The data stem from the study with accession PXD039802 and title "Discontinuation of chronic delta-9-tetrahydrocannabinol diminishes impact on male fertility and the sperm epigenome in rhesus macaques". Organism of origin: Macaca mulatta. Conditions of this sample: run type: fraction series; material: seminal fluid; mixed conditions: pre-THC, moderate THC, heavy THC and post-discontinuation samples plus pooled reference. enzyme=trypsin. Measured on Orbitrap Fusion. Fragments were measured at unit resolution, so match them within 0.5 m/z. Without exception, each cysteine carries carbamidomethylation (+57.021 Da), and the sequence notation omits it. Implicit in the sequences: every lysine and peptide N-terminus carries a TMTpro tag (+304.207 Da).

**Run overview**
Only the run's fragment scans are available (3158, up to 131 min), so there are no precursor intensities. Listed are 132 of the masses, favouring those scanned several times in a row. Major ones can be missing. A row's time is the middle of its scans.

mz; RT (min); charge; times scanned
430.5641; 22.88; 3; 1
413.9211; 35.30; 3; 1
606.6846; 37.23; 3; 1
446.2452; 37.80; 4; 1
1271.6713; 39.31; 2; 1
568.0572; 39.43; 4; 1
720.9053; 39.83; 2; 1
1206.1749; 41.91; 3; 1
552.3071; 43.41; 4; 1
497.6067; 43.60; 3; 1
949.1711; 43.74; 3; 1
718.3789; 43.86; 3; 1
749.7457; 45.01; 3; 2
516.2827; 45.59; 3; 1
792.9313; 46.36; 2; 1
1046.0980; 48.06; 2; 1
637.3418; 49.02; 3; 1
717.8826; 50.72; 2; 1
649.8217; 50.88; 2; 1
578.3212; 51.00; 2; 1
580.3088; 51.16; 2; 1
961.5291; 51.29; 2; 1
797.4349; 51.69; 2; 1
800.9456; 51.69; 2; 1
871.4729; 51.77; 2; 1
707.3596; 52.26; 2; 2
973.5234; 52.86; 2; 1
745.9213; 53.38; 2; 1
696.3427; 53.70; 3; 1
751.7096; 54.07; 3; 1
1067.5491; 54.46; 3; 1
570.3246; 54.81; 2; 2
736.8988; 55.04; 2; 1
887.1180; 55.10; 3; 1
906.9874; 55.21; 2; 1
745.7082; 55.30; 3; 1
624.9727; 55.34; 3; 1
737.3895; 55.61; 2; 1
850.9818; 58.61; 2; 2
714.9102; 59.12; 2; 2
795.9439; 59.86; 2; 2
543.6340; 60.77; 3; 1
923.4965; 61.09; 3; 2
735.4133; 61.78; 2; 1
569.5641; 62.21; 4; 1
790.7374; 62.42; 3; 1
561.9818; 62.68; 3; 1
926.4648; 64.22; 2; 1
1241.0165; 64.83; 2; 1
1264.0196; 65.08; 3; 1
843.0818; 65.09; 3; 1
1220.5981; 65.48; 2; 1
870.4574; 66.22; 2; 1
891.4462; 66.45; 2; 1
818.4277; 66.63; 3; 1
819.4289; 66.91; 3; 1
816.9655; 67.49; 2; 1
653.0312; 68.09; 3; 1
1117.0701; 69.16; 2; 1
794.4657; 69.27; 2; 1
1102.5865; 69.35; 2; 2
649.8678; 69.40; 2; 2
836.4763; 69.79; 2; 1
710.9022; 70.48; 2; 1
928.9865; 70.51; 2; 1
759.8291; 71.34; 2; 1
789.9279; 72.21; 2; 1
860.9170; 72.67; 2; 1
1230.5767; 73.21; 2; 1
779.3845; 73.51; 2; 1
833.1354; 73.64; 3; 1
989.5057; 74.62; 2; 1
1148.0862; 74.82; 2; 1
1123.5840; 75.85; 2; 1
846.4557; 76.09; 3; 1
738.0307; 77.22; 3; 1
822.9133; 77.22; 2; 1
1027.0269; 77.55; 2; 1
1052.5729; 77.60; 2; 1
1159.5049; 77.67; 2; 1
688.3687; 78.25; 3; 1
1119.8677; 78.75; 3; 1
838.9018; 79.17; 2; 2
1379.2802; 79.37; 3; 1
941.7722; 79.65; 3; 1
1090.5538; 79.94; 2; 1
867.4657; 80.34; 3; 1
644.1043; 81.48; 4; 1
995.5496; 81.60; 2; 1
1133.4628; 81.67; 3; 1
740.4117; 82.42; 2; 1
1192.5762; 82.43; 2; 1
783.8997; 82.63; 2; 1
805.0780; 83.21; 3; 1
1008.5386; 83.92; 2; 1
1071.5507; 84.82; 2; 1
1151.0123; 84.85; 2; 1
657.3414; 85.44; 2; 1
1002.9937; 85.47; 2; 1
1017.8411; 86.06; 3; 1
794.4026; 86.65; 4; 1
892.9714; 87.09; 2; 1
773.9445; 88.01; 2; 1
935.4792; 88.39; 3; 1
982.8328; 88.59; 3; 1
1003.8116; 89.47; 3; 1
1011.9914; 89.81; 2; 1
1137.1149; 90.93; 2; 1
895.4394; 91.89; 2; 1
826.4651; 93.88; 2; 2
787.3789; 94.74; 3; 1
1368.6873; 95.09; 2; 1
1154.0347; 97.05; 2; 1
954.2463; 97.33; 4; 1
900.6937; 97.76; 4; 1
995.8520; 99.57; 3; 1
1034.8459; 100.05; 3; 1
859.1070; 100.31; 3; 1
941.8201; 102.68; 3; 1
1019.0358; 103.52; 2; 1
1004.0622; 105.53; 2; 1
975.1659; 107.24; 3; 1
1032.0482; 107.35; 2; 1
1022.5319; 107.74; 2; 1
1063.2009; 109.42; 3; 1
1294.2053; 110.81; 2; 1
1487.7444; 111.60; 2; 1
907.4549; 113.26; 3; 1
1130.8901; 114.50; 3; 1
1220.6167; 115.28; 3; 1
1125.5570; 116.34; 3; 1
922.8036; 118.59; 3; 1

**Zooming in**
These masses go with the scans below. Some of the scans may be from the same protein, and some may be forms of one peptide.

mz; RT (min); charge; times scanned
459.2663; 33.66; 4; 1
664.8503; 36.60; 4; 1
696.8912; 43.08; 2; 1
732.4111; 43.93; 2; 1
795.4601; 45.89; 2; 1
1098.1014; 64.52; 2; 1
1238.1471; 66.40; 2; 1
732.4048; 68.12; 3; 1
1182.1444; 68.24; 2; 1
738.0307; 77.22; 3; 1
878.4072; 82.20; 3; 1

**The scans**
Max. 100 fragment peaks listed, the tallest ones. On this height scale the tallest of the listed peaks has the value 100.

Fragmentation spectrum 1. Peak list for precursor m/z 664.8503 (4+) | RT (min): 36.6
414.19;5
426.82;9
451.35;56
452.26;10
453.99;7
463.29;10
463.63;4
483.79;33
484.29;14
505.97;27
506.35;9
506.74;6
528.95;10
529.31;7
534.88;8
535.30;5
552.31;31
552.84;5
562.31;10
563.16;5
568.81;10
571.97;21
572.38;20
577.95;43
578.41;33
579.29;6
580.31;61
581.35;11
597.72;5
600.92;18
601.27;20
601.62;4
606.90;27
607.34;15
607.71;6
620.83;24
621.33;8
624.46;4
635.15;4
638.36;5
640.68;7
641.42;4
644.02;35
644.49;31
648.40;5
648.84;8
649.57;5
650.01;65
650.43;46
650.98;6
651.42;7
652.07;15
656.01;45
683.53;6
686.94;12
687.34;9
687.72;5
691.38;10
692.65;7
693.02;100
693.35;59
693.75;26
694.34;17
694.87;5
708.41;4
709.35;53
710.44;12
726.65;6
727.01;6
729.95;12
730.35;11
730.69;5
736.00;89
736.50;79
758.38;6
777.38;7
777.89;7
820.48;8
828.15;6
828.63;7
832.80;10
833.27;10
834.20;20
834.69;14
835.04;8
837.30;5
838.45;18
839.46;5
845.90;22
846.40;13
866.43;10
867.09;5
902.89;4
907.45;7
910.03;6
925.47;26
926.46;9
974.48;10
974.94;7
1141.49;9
Ranked matches:
1) KN[+0.9840]NHHFQSESEEEK (confidence 80%)
2) KNN[+0.9840]HHFQSESEEEK (confidence 15%)
From: folate gamma-glutamyl hydrolase (GGH, F7E4X1)
What each peak is (first sequence): 426.82 -> b2^2, 451.35 -> y1, 452.26 -> y1 M+1, 483.79 -> b3^2, 552.31 -> b4^2, 562.31 -> y2-H2O or y7-H2O^2, 580.31 -> y2, 581.35 -> y2 M+1, 620.83 -> b5^2, 650.01 -> b11^3, 691.38 -> y3-H2O, 693.02 -> b12^3, 709.35 -> y3, 710.44 -> y3 M+1, 777.38 -> y10^2, 838.45 -> y4, 839.46 -> y4 M+1, 845.90 -> y11^2, 866.43 -> b9^2, 902.89 -> y12^2, 907.45 -> y5-H2O, 910.03 -> b10^2, 925.47 -> y5, 926.46 -> y5 M+1, 974.48 -> b11^2, 1141.49 -> y7

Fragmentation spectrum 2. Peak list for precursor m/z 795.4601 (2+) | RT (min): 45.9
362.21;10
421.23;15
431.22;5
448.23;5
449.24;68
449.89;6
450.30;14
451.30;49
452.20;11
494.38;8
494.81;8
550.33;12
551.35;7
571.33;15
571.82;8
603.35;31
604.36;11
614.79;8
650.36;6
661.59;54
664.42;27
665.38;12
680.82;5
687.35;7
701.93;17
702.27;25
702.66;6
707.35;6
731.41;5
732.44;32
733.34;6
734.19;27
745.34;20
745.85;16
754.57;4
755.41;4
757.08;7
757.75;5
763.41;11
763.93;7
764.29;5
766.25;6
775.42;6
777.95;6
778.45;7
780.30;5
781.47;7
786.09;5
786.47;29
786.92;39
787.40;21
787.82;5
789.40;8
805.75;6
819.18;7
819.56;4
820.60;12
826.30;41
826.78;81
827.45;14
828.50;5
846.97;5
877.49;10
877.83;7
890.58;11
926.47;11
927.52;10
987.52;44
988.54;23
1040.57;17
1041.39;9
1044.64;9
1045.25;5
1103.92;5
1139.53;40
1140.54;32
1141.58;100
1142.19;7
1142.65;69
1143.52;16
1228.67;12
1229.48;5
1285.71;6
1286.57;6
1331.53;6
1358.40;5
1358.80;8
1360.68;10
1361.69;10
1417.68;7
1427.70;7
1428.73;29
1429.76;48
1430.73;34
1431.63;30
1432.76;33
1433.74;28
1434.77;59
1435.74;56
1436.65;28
Ranked matches:
1) GSPGPPENVK (confidence 99%)
From: Contactin 3 (CNTN3, F7HRQ9)
What each peak is: 362.21 -> b1, 421.23 -> a2, 431.22 -> b2-H2O, 449.24 -> b2, 451.30 -> y1, 452.20 -> y1 M+1, 494.38 -> y6^2, 550.33 -> y2, 571.33 -> y8^2, 603.35 -> b4, 604.36 -> b4 M+1, 614.79 -> y9^2, 664.42 -> y3, 665.38 -> y3 M+1, 775.42 -> y4-H2O, 786.92 -> precursor-H2O^2, 890.58 -> y5, 926.47 -> b7, 987.52 -> y6, 988.54 -> y6 M+1, 1040.57 -> b8, 1041.39 -> b8 M+1, 1044.64 -> y7, 1139.53 -> b9, 1140.54 -> b9 M+1, 1141.58 -> y8, 1228.67 -> y9, 1229.48 -> y9 M+1

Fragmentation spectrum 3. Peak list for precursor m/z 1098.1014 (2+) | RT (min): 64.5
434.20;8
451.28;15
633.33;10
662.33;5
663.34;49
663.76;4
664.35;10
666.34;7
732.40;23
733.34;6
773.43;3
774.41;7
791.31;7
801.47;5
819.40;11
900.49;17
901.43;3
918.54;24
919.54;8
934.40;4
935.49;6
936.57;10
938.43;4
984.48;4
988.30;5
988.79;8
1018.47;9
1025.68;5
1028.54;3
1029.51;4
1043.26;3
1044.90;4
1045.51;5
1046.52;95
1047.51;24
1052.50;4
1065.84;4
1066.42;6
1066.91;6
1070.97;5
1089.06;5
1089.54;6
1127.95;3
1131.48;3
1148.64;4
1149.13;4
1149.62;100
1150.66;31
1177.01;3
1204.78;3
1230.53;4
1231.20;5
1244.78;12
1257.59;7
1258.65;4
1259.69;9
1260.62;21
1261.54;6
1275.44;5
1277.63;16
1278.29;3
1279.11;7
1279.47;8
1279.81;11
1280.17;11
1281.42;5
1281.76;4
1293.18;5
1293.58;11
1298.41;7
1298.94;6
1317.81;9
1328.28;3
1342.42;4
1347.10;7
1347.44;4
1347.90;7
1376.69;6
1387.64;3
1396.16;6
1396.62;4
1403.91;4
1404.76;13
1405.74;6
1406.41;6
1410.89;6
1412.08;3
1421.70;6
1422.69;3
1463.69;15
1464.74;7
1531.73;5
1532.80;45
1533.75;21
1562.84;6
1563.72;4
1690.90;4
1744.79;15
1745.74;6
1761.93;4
Ranked matches:
1) EAQVSVQPNFQPDK (confidence 99%)
From: Prostaglandin-H2 D-isomerase (PTGDS, F7EEW0)
What each peak is: 434.20 -> b1, 451.28 -> y1, 633.33 -> b3, 663.34 -> y3, 732.40 -> b4, 733.34 -> b4 M+1, 774.41 -> y4-NH3, 801.47 -> b5-H2O, 819.40 -> b5, 900.49 -> b6-H2O, 918.54 -> b6, 919.54 -> b6 M+1, 938.43 -> y5, 1028.54 -> b7-H2O, 1029.51 -> b7-NH3, 1046.52 -> b7, 1047.51 -> b7 M+1, 1052.50 -> y6, 1089.06 -> precursor-H2O^2, 1131.48 -> y7-H2O, 1149.62 -> y7, 1150.66 -> y7 M+1, 1257.59 -> b9, 1258.65 -> b9 M+1, 1259.69 -> y8-H2O, 1260.62 -> y8-NH3, 1261.54 -> y8-NH3 M+1, 1277.63 -> y8, 1387.64 -> b10-NH3, 1404.76 -> b10, 1405.74 -> b10 M+1, 1463.69 -> y10, 1464.74 -> y10 M+1, 1532.80 -> b11, 1533.75 -> b11 M+1, 1562.84 -> y11, 1563.72 -> y11 M+1, 1690.90 -> y12, 1744.79 -> b13, 1745.74 -> b13 M+1, 1761.93 -> y13

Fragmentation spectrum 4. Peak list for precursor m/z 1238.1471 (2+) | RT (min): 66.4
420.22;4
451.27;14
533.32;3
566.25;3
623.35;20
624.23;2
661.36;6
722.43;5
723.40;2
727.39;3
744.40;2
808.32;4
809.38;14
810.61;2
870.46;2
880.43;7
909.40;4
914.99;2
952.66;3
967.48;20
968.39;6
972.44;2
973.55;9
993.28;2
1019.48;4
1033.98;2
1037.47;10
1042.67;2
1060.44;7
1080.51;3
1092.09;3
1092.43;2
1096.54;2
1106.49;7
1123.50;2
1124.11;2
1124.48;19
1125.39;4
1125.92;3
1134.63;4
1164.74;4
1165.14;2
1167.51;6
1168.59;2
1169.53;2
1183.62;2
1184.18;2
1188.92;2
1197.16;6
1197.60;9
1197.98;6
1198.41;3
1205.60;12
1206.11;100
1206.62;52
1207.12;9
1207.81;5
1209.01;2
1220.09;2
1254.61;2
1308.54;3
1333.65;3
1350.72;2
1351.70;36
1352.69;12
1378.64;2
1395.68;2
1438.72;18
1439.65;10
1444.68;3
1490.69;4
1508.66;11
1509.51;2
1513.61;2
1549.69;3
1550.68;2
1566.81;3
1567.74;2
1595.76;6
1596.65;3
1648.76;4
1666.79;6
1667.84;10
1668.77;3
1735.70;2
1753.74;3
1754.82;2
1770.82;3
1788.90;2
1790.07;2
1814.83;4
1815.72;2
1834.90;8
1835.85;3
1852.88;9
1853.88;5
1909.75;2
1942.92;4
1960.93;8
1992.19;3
Ranked matches:
1) DIQM[+15.9949]TQSPSSLSASVGDK (confidence 99%)
From: IGKV1-18*01 (IGKV1-18, A0AA48SG75)
What each peak is: 420.22 -> b1, 451.27 -> y1, 533.32 -> b2, 566.25 -> y2, 623.35 -> y3, 624.23 -> y3 M+1, 661.36 -> b3, 722.43 -> y4, 723.40 -> y4 M+1, 808.32 -> b4, 809.38 -> y5, 880.43 -> y6, 909.40 -> b5, 967.48 -> y7, 968.39 -> y7 M+1, 1019.48 -> b6-H2O, 1037.47 -> b6, 1080.51 -> y8, 1096.54 -> a7, 1106.49 -> b7-H2O, 1124.48 -> b7, 1125.39 -> b7 M+1, 1167.51 -> y9, 1168.59 -> y9 M+1, 1254.61 -> y10, 1308.54 -> b9, 1333.65 -> y11-H2O, 1351.70 -> y11, 1352.69 -> y11 M+1, 1378.64 -> b10-NH3, 1395.68 -> b10, 1438.72 -> y12, 1439.65 -> y12 M+1, 1490.69 -> b11-H2O, 1508.66 -> b11, 1509.51 -> b11 M+1, 1549.69 -> y13-NH3, 1550.68 -> y13-NH3 M+1, 1566.81 -> y13, 1595.76 -> b12, 1596.65 -> b12 M+1, 1648.76 -> b13-H2O, 1666.79 -> b13, 1667.84 -> y14, 1668.77 -> y14 M+1, 1753.74 -> b14, 1754.82 -> b14 M+1, 1814.83 -> y15, 1815.72 -> y15 M+1, 1834.90 -> b15-H2O, 1852.88 -> b15, 1853.88 -> b15 M+1, 1942.92 -> y16

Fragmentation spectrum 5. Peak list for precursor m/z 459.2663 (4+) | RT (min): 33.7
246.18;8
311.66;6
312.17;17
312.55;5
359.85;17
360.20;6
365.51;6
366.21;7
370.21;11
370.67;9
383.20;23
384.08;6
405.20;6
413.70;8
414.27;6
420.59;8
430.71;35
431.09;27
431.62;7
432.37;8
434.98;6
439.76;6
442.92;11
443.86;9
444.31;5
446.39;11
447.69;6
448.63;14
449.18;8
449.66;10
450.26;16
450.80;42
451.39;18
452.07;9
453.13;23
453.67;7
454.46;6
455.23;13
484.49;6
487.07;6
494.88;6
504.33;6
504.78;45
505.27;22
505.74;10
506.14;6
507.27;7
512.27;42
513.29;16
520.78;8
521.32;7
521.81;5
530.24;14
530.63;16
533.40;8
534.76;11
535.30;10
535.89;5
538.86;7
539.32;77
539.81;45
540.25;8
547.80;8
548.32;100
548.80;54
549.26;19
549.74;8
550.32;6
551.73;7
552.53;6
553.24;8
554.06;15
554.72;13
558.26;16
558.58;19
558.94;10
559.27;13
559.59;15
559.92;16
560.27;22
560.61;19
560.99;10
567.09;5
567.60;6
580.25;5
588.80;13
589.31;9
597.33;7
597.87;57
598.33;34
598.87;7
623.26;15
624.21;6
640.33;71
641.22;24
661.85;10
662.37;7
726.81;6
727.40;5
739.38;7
Ranked matches:
1) KGDVSVQEHAR (confidence 99%)
From: Contactin 3 (CNTN3, F7HRQ9)
What each peak is: 246.18 -> y2, 370.21 -> y6^2, 383.20 -> y3, 384.08 -> y3 M+1, 413.70 -> y7^2, 504.78 -> b4^2, 512.27 -> y4, 513.29 -> y4 M+1, 520.78 -> y9^2, 548.32 -> b5^2, 597.87 -> b6^2, 640.33 -> y5, 641.22 -> y5 M+1, 661.85 -> b7^2, 739.38 -> y6

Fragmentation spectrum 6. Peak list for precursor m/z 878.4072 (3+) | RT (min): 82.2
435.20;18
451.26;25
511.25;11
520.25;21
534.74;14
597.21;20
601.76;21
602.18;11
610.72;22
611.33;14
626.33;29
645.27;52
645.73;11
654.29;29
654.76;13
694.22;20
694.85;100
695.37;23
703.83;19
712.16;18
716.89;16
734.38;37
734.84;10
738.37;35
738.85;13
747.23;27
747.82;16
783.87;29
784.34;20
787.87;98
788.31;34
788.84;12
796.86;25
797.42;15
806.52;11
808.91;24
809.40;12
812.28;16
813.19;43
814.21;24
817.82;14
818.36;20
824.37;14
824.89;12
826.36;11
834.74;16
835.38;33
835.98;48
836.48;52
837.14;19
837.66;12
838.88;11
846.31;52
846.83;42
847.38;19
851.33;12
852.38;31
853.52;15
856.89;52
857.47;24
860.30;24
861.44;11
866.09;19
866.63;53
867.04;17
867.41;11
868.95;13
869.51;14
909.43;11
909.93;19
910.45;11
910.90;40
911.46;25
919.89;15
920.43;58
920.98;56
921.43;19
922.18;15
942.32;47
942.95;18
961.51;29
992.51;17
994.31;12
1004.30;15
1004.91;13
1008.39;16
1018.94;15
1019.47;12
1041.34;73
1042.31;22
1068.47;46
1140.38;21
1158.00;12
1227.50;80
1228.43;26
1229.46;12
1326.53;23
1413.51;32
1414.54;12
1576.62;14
Ranked matches:
1) SPHWGSTYSVSVVETDYDHY (confidence 99%)
From: Prostaglandin-H2 D-isomerase (PTGDS, F7EEW0)
What each peak is: 435.20 -> b5^2, 597.21 -> y4, 610.72 -> b8^2, 626.33 -> b3, 654.29 -> b9^2, 694.22 -> y5-H2O, 694.85 -> b10-H2O^2, 703.83 -> b10^2, 712.16 -> y5, 738.37 -> b11-H2O^2, 747.23 -> b11^2, 784.34 -> a4, 787.87 -> b12-H2O^2, 796.86 -> b12^2, 812.28 -> b4, 813.19 -> y6, 814.21 -> y6 M+1, 846.31 -> b13^2, 910.90 -> b14^2, 942.32 -> y7, 961.51 -> b15^2, 1004.30 -> y17^2, 1018.94 -> b16^2, 1041.34 -> y8, 1042.31 -> y8 M+1, 1140.38 -> y9, 1158.00 -> b18^2, 1227.50 -> y10, 1228.43 -> y10 M+1, 1326.53 -> y11, 1413.51 -> y12, 1414.54 -> y12 M+1, 1576.62 -> y13

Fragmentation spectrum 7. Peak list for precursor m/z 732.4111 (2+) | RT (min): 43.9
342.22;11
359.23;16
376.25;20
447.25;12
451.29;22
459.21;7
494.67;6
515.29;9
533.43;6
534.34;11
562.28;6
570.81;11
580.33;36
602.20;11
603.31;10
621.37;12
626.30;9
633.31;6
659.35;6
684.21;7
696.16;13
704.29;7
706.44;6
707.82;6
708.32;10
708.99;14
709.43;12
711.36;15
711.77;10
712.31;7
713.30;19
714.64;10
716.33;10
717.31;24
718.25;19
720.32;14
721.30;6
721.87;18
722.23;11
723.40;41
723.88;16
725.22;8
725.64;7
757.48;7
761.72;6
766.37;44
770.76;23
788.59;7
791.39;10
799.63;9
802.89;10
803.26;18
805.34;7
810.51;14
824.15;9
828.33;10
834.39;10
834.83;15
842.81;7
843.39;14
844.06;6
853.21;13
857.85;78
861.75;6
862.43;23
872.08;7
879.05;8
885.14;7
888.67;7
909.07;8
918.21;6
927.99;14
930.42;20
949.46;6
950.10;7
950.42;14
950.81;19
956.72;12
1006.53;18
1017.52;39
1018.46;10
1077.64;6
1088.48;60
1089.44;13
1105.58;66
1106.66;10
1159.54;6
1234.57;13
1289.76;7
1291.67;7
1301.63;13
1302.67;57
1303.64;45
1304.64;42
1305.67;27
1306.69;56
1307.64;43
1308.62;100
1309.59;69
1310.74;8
Ranked matches:
1) AASSLQSGVPSR (confidence 99%)
From: IGKV1-18*01 (IGKV1-18, A0AA48SG75)
What each peak is: 359.23 -> y3, 376.25 -> b1, 447.25 -> b2, 515.29 -> y5, 534.34 -> b3, 602.20 -> y6, 621.37 -> b4, 706.44 -> a5, 713.30 -> y7-NH3, 716.33 -> b5-H2O, 723.40 -> precursor-H2O^2, 843.39 -> y8, 862.43 -> b6, 930.42 -> y9, 949.46 -> b7, 1006.53 -> b8, 1017.52 -> y10, 1018.46 -> y10 M+1, 1077.64 -> a9, 1088.48 -> y11, 1089.44 -> y11 M+1, 1105.58 -> b9, 1106.66 -> b9 M+1, 1289.76 -> b11

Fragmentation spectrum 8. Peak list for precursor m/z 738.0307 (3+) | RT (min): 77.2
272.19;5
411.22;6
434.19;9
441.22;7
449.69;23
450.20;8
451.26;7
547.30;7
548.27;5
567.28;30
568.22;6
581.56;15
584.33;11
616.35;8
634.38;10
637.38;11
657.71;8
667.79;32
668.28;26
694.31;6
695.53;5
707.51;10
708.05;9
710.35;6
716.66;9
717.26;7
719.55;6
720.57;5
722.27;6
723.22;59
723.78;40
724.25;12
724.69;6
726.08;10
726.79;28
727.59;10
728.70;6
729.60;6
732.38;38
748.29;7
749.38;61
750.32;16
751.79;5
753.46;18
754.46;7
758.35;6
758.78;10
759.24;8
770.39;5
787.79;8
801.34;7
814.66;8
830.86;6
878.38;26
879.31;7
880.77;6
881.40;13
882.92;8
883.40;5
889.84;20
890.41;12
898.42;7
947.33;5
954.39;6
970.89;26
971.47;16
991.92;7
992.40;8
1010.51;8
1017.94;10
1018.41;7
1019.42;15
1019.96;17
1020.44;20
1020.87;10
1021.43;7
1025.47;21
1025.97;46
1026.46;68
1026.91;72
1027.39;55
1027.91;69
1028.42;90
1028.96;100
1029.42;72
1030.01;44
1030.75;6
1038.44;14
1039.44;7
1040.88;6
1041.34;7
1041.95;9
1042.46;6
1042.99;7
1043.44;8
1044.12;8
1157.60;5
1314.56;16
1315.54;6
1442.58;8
Ranked matches:
1) ELSDECFEQWGVRPR (confidence 99%)
From: Lysosomal Pro-X carboxypeptidase (PRCP, A0A1D5QEN9)
What each peak is: 272.19 -> y2, 411.22 -> y3-NH3, 434.19 -> b1, 449.69 -> y7^2, 547.30 -> b2, 567.28 -> y5-NH3, 568.22 -> y5-NH3 M+1, 584.33 -> y5, 616.35 -> b3-H2O, 634.38 -> b3, 657.71 -> b8^2, 667.79 -> y10^2, 749.38 -> b4, 750.32 -> b4 M+1, 753.46 -> y6-NH3, 754.46 -> y6-NH3 M+1, 770.39 -> y6, 878.38 -> b5, 879.31 -> b5 M+1, 889.84 -> y14^2, 898.42 -> y7, 970.89 -> b13^2, 1019.96 -> b14^2, 1020.44 -> b6-H2O, 1038.44 -> b6, 1039.44 -> b6 M+1, 1314.56 -> b8, 1315.54 -> b8 M+1, 1442.58 -> b9

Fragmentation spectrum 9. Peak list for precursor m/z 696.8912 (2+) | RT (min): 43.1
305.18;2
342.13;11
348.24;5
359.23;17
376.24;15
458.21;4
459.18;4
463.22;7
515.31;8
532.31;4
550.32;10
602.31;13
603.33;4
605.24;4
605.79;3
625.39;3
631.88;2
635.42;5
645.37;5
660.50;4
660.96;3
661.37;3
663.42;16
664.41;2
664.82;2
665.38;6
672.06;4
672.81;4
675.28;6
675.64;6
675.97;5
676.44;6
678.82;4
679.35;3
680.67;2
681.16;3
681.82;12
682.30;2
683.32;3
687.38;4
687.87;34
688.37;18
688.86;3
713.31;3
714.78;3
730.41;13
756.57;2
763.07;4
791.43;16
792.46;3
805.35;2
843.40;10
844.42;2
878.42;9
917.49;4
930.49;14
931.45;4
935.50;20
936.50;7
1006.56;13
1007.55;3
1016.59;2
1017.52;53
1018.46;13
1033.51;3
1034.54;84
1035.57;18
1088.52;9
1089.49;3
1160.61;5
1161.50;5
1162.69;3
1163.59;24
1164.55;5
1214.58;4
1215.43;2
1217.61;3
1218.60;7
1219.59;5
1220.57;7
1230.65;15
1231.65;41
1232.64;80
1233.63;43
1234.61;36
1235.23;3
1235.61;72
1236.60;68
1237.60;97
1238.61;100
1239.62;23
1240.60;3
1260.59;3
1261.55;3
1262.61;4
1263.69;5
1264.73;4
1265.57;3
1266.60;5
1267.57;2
Compared with scan 7, this peptide measures about 71.04 Da lighter. Recurring here: scan 7's b1, y3, y5, y6, y8, y9 and y10. Moved by the same mass: scan 7's b3 to 463.22 (b2 here), b4 to 550.32 (b3 here), b6 to 791.43 (b5 here), b7 to 878.42 (b6 here), b8 to 935.50 (b7 here).
Ranked matches:
1) ASSLQSGVPSR (confidence 99%)
From: IGKV1-18*01 (IGKV1-18, A0AA48SG75)
What each peak is: 342.13 -> y3-NH3, 348.24 -> a1, 359.23 -> y3, 376.24 -> b1, 458.21 -> y4, 463.22 -> b2, 515.31 -> y5, 532.31 -> b3-H2O, 550.32 -> b3, 602.31 -> y6, 603.33 -> y6 M+1, 635.42 -> a4, 645.37 -> b4-H2O, 663.42 -> b4, 664.41 -> b4 M+1, 687.87 -> precursor-H2O^2, 713.31 -> y7-NH3, 730.41 -> y7, 791.43 -> b5, 792.46 -> b5 M+1, 843.40 -> y8, 844.42 -> y8 M+1, 878.42 -> b6, 917.49 -> b7-H2O, 930.49 -> y9, 931.45 -> y9 M+1, 935.50 -> b7, 936.50 -> b7 M+1, 1006.56 -> a8, 1016.59 -> b8-H2O, 1017.52 -> y10, 1018.46 -> y10 M+1, 1034.54 -> b8, 1035.57 -> b8 M+1, 1218.60 -> b10, 1219.59 -> b10 M+1

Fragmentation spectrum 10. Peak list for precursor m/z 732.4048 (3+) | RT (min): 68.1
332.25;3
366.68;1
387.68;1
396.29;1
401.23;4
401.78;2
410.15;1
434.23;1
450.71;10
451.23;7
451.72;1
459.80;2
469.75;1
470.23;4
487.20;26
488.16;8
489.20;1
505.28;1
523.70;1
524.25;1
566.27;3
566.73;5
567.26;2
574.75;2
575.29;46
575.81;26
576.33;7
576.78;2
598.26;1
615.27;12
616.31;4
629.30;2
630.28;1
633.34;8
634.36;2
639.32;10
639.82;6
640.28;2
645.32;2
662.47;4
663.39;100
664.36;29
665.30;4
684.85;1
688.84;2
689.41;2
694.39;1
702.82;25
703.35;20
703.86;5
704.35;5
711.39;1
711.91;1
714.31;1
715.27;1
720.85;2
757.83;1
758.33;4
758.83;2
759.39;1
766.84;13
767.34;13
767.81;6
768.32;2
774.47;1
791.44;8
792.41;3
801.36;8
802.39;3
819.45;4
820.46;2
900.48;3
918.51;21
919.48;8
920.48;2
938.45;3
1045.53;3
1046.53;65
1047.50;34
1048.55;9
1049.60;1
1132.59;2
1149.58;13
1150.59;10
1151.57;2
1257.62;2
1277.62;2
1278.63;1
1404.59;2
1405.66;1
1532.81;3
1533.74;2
Same neutral mass as scan 3, at another charge, but 4 min later. Shared peaks include scan 3's b7, b9, b11, y1, y3, y5, y7 and y8.
Ranked matches:
1) EAQVSVQPNFQPDK (confidence 99%)
From: Prostaglandin-H2 D-isomerase (PTGDS, F7EEW0)
What each peak is: 332.25 -> y3^2, 451.23 -> y1, 487.20 -> b2-H2O, 488.16 -> b2-H2O M+1, 575.29 -> y7^2, 615.27 -> b3-H2O, 629.30 -> b9^2, 633.34 -> b3, 634.36 -> b3 M+1, 639.32 -> y8^2, 663.39 -> y3, 664.36 -> y3 M+1, 702.82 -> b10^2, 766.84 -> b11^2, 791.44 -> y4, 792.41 -> y4 M+1, 801.36 -> b5-H2O, 819.45 -> b5, 820.46 -> b5 M+1, 900.48 -> b6-H2O, 918.51 -> b6, 919.48 -> b6 M+1, 938.45 -> y5, 1046.53 -> b7, 1047.50 -> b7 M+1, 1149.58 -> y7, 1150.59 -> y7 M+1, 1257.62 -> b9, 1277.62 -> y8, 1278.63 -> y8 M+1, 1532.81 -> b11, 1533.74 -> b11 M+1

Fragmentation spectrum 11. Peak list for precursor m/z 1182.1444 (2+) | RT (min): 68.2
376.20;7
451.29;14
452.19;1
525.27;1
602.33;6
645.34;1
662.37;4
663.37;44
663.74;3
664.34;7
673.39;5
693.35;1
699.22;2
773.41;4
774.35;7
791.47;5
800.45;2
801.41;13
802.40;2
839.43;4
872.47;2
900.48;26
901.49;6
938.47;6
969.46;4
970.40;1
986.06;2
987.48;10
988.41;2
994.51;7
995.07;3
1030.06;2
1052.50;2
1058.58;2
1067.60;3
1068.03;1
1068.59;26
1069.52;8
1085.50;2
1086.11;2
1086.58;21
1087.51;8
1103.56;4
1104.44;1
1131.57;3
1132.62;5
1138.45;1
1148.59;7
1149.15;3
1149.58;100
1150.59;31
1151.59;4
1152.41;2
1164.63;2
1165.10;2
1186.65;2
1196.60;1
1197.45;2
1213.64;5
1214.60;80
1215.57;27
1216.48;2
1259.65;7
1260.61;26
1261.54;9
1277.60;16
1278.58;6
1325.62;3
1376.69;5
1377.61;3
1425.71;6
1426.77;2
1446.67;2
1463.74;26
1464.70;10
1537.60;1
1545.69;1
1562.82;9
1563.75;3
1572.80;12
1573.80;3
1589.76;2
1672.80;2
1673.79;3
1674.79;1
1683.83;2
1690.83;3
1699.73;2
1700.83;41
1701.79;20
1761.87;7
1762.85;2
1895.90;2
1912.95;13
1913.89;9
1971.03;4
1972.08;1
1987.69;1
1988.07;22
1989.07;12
Compared with scan 10, this peptide measures about 168.08 Da heavier. The peaks in common include scan 10's y1, y3, y4, y5, y7 and y8. Moved by the same mass: that scan's b3 to 801.41 (b5 here), b5 to 987.48 (b7 here), b6 to 1086.58 (b8 here), b7 to 1214.60 (b9 here), b9 to 1425.71 (b11 here).
Ranked matches:
1) APEAQVSVQPNFQPDK (confidence 99%)
From: Prostaglandin-H2 D-isomerase (PTGDS, F7EEW0)
What each peak is: 376.20 -> b1, 451.29 -> y1, 452.19 -> y1 M+1, 602.33 -> b3, 663.37 -> y3, 673.39 -> b4, 774.35 -> y4-NH3, 791.47 -> y4, 801.41 -> b5, 802.40 -> b5 M+1, 900.48 -> b6, 901.49 -> b6 M+1, 938.47 -> y5, 969.46 -> b7-H2O, 987.48 -> b7, 988.41 -> b7 M+1, 994.51 -> y15^2, 1052.50 -> y6, 1058.58 -> a8, 1068.59 -> b8-H2O, 1086.58 -> b8, 1087.51 -> b8 M+1, 1131.57 -> y7-H2O, 1132.62 -> y7-NH3, 1149.58 -> y7, 1150.59 -> y7 M+1, 1186.65 -> a9, 1196.60 -> b9-H2O, 1214.60 -> b9, 1215.57 -> b9 M+1, 1259.65 -> y8-H2O, 1260.61 -> y8-NH3, 1261.54 -> y8-NH3 M+1, 1277.60 -> y8, 1278.58 -> y8 M+1, 1376.69 -> y9, 1377.61 -> y9 M+1, 1425.71 -> b11, 1426.77 -> b11 M+1, 1446.67 -> y10-NH3, 1463.74 -> y10, 1464.70 -> y10 M+1, 1562.82 -> y11, 1563.75 -> y11 M+1, 1572.80 -> b12, 1573.80 -> b12 M+1, 1673.79 -> y12-NH3, 1674.79 -> y12-NH3 M+1, 1683.83 -> b13-NH3, 1690.83 -> y12, 1700.83 -> b13, 1701.79 -> b13 M+1, 1761.87 -> y13, 1762.85 -> y13 M+1, 1912.95 -> b15, 1913.89 -> b15 M+1, 1971.03 -> y15-NH3, 1972.08 -> y15-NH3 M+1, 1988.07 -> y15, 1989.07 -> y15 M+1

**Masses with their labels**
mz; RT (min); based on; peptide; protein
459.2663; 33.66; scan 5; KGDVSVQEHAR; CNTN3
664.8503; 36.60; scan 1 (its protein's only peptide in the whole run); KN[+0.9840]NHHFQSESEEEK (site uncertain); GGH (rests on one peptide)
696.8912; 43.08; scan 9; ASSLQSGVPSR; IGKV1-18
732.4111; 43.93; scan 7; AASSLQSGVPSR; IGKV1-18
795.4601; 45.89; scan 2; GSPGPPENVK; CNTN3
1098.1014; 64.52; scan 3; EAQVSVQPNFQPDK; PTGDS
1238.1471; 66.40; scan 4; DIQM[+15.9949]TQSPSSLSASVGDK; IGKV1-18
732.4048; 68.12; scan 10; EAQVSVQPNFQPDK; PTGDS
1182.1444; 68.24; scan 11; APEAQVSVQPNFQPDK; PTGDS
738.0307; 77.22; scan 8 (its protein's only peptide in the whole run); ELSDECFEQWGVRPR; PRCP (rests on one peptide)
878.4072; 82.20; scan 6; SPHWGSTYSVSVVETDYDHY; PTGDS

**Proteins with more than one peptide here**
- Scans 2 and 5: 2 peptides of Contactin 3 (CNTN3, F7HRQ9). These scans cover residues 445-455 and 596-605 of its 1028 residues.
- Scans 3, 6, 10 and 11: 3 peptides of Prostaglandin-H2 D-isomerase (PTGDS, F7EEW0). These scans cover residues 23-38 and 109-128 of its 190 residues.
- Scans 4, 7 and 9: 3 peptides of IGKV1-18*01 (IGKV1-18, A0AA48SG75). These scans cover residues 23-40 and 72-83 of its 118 residues.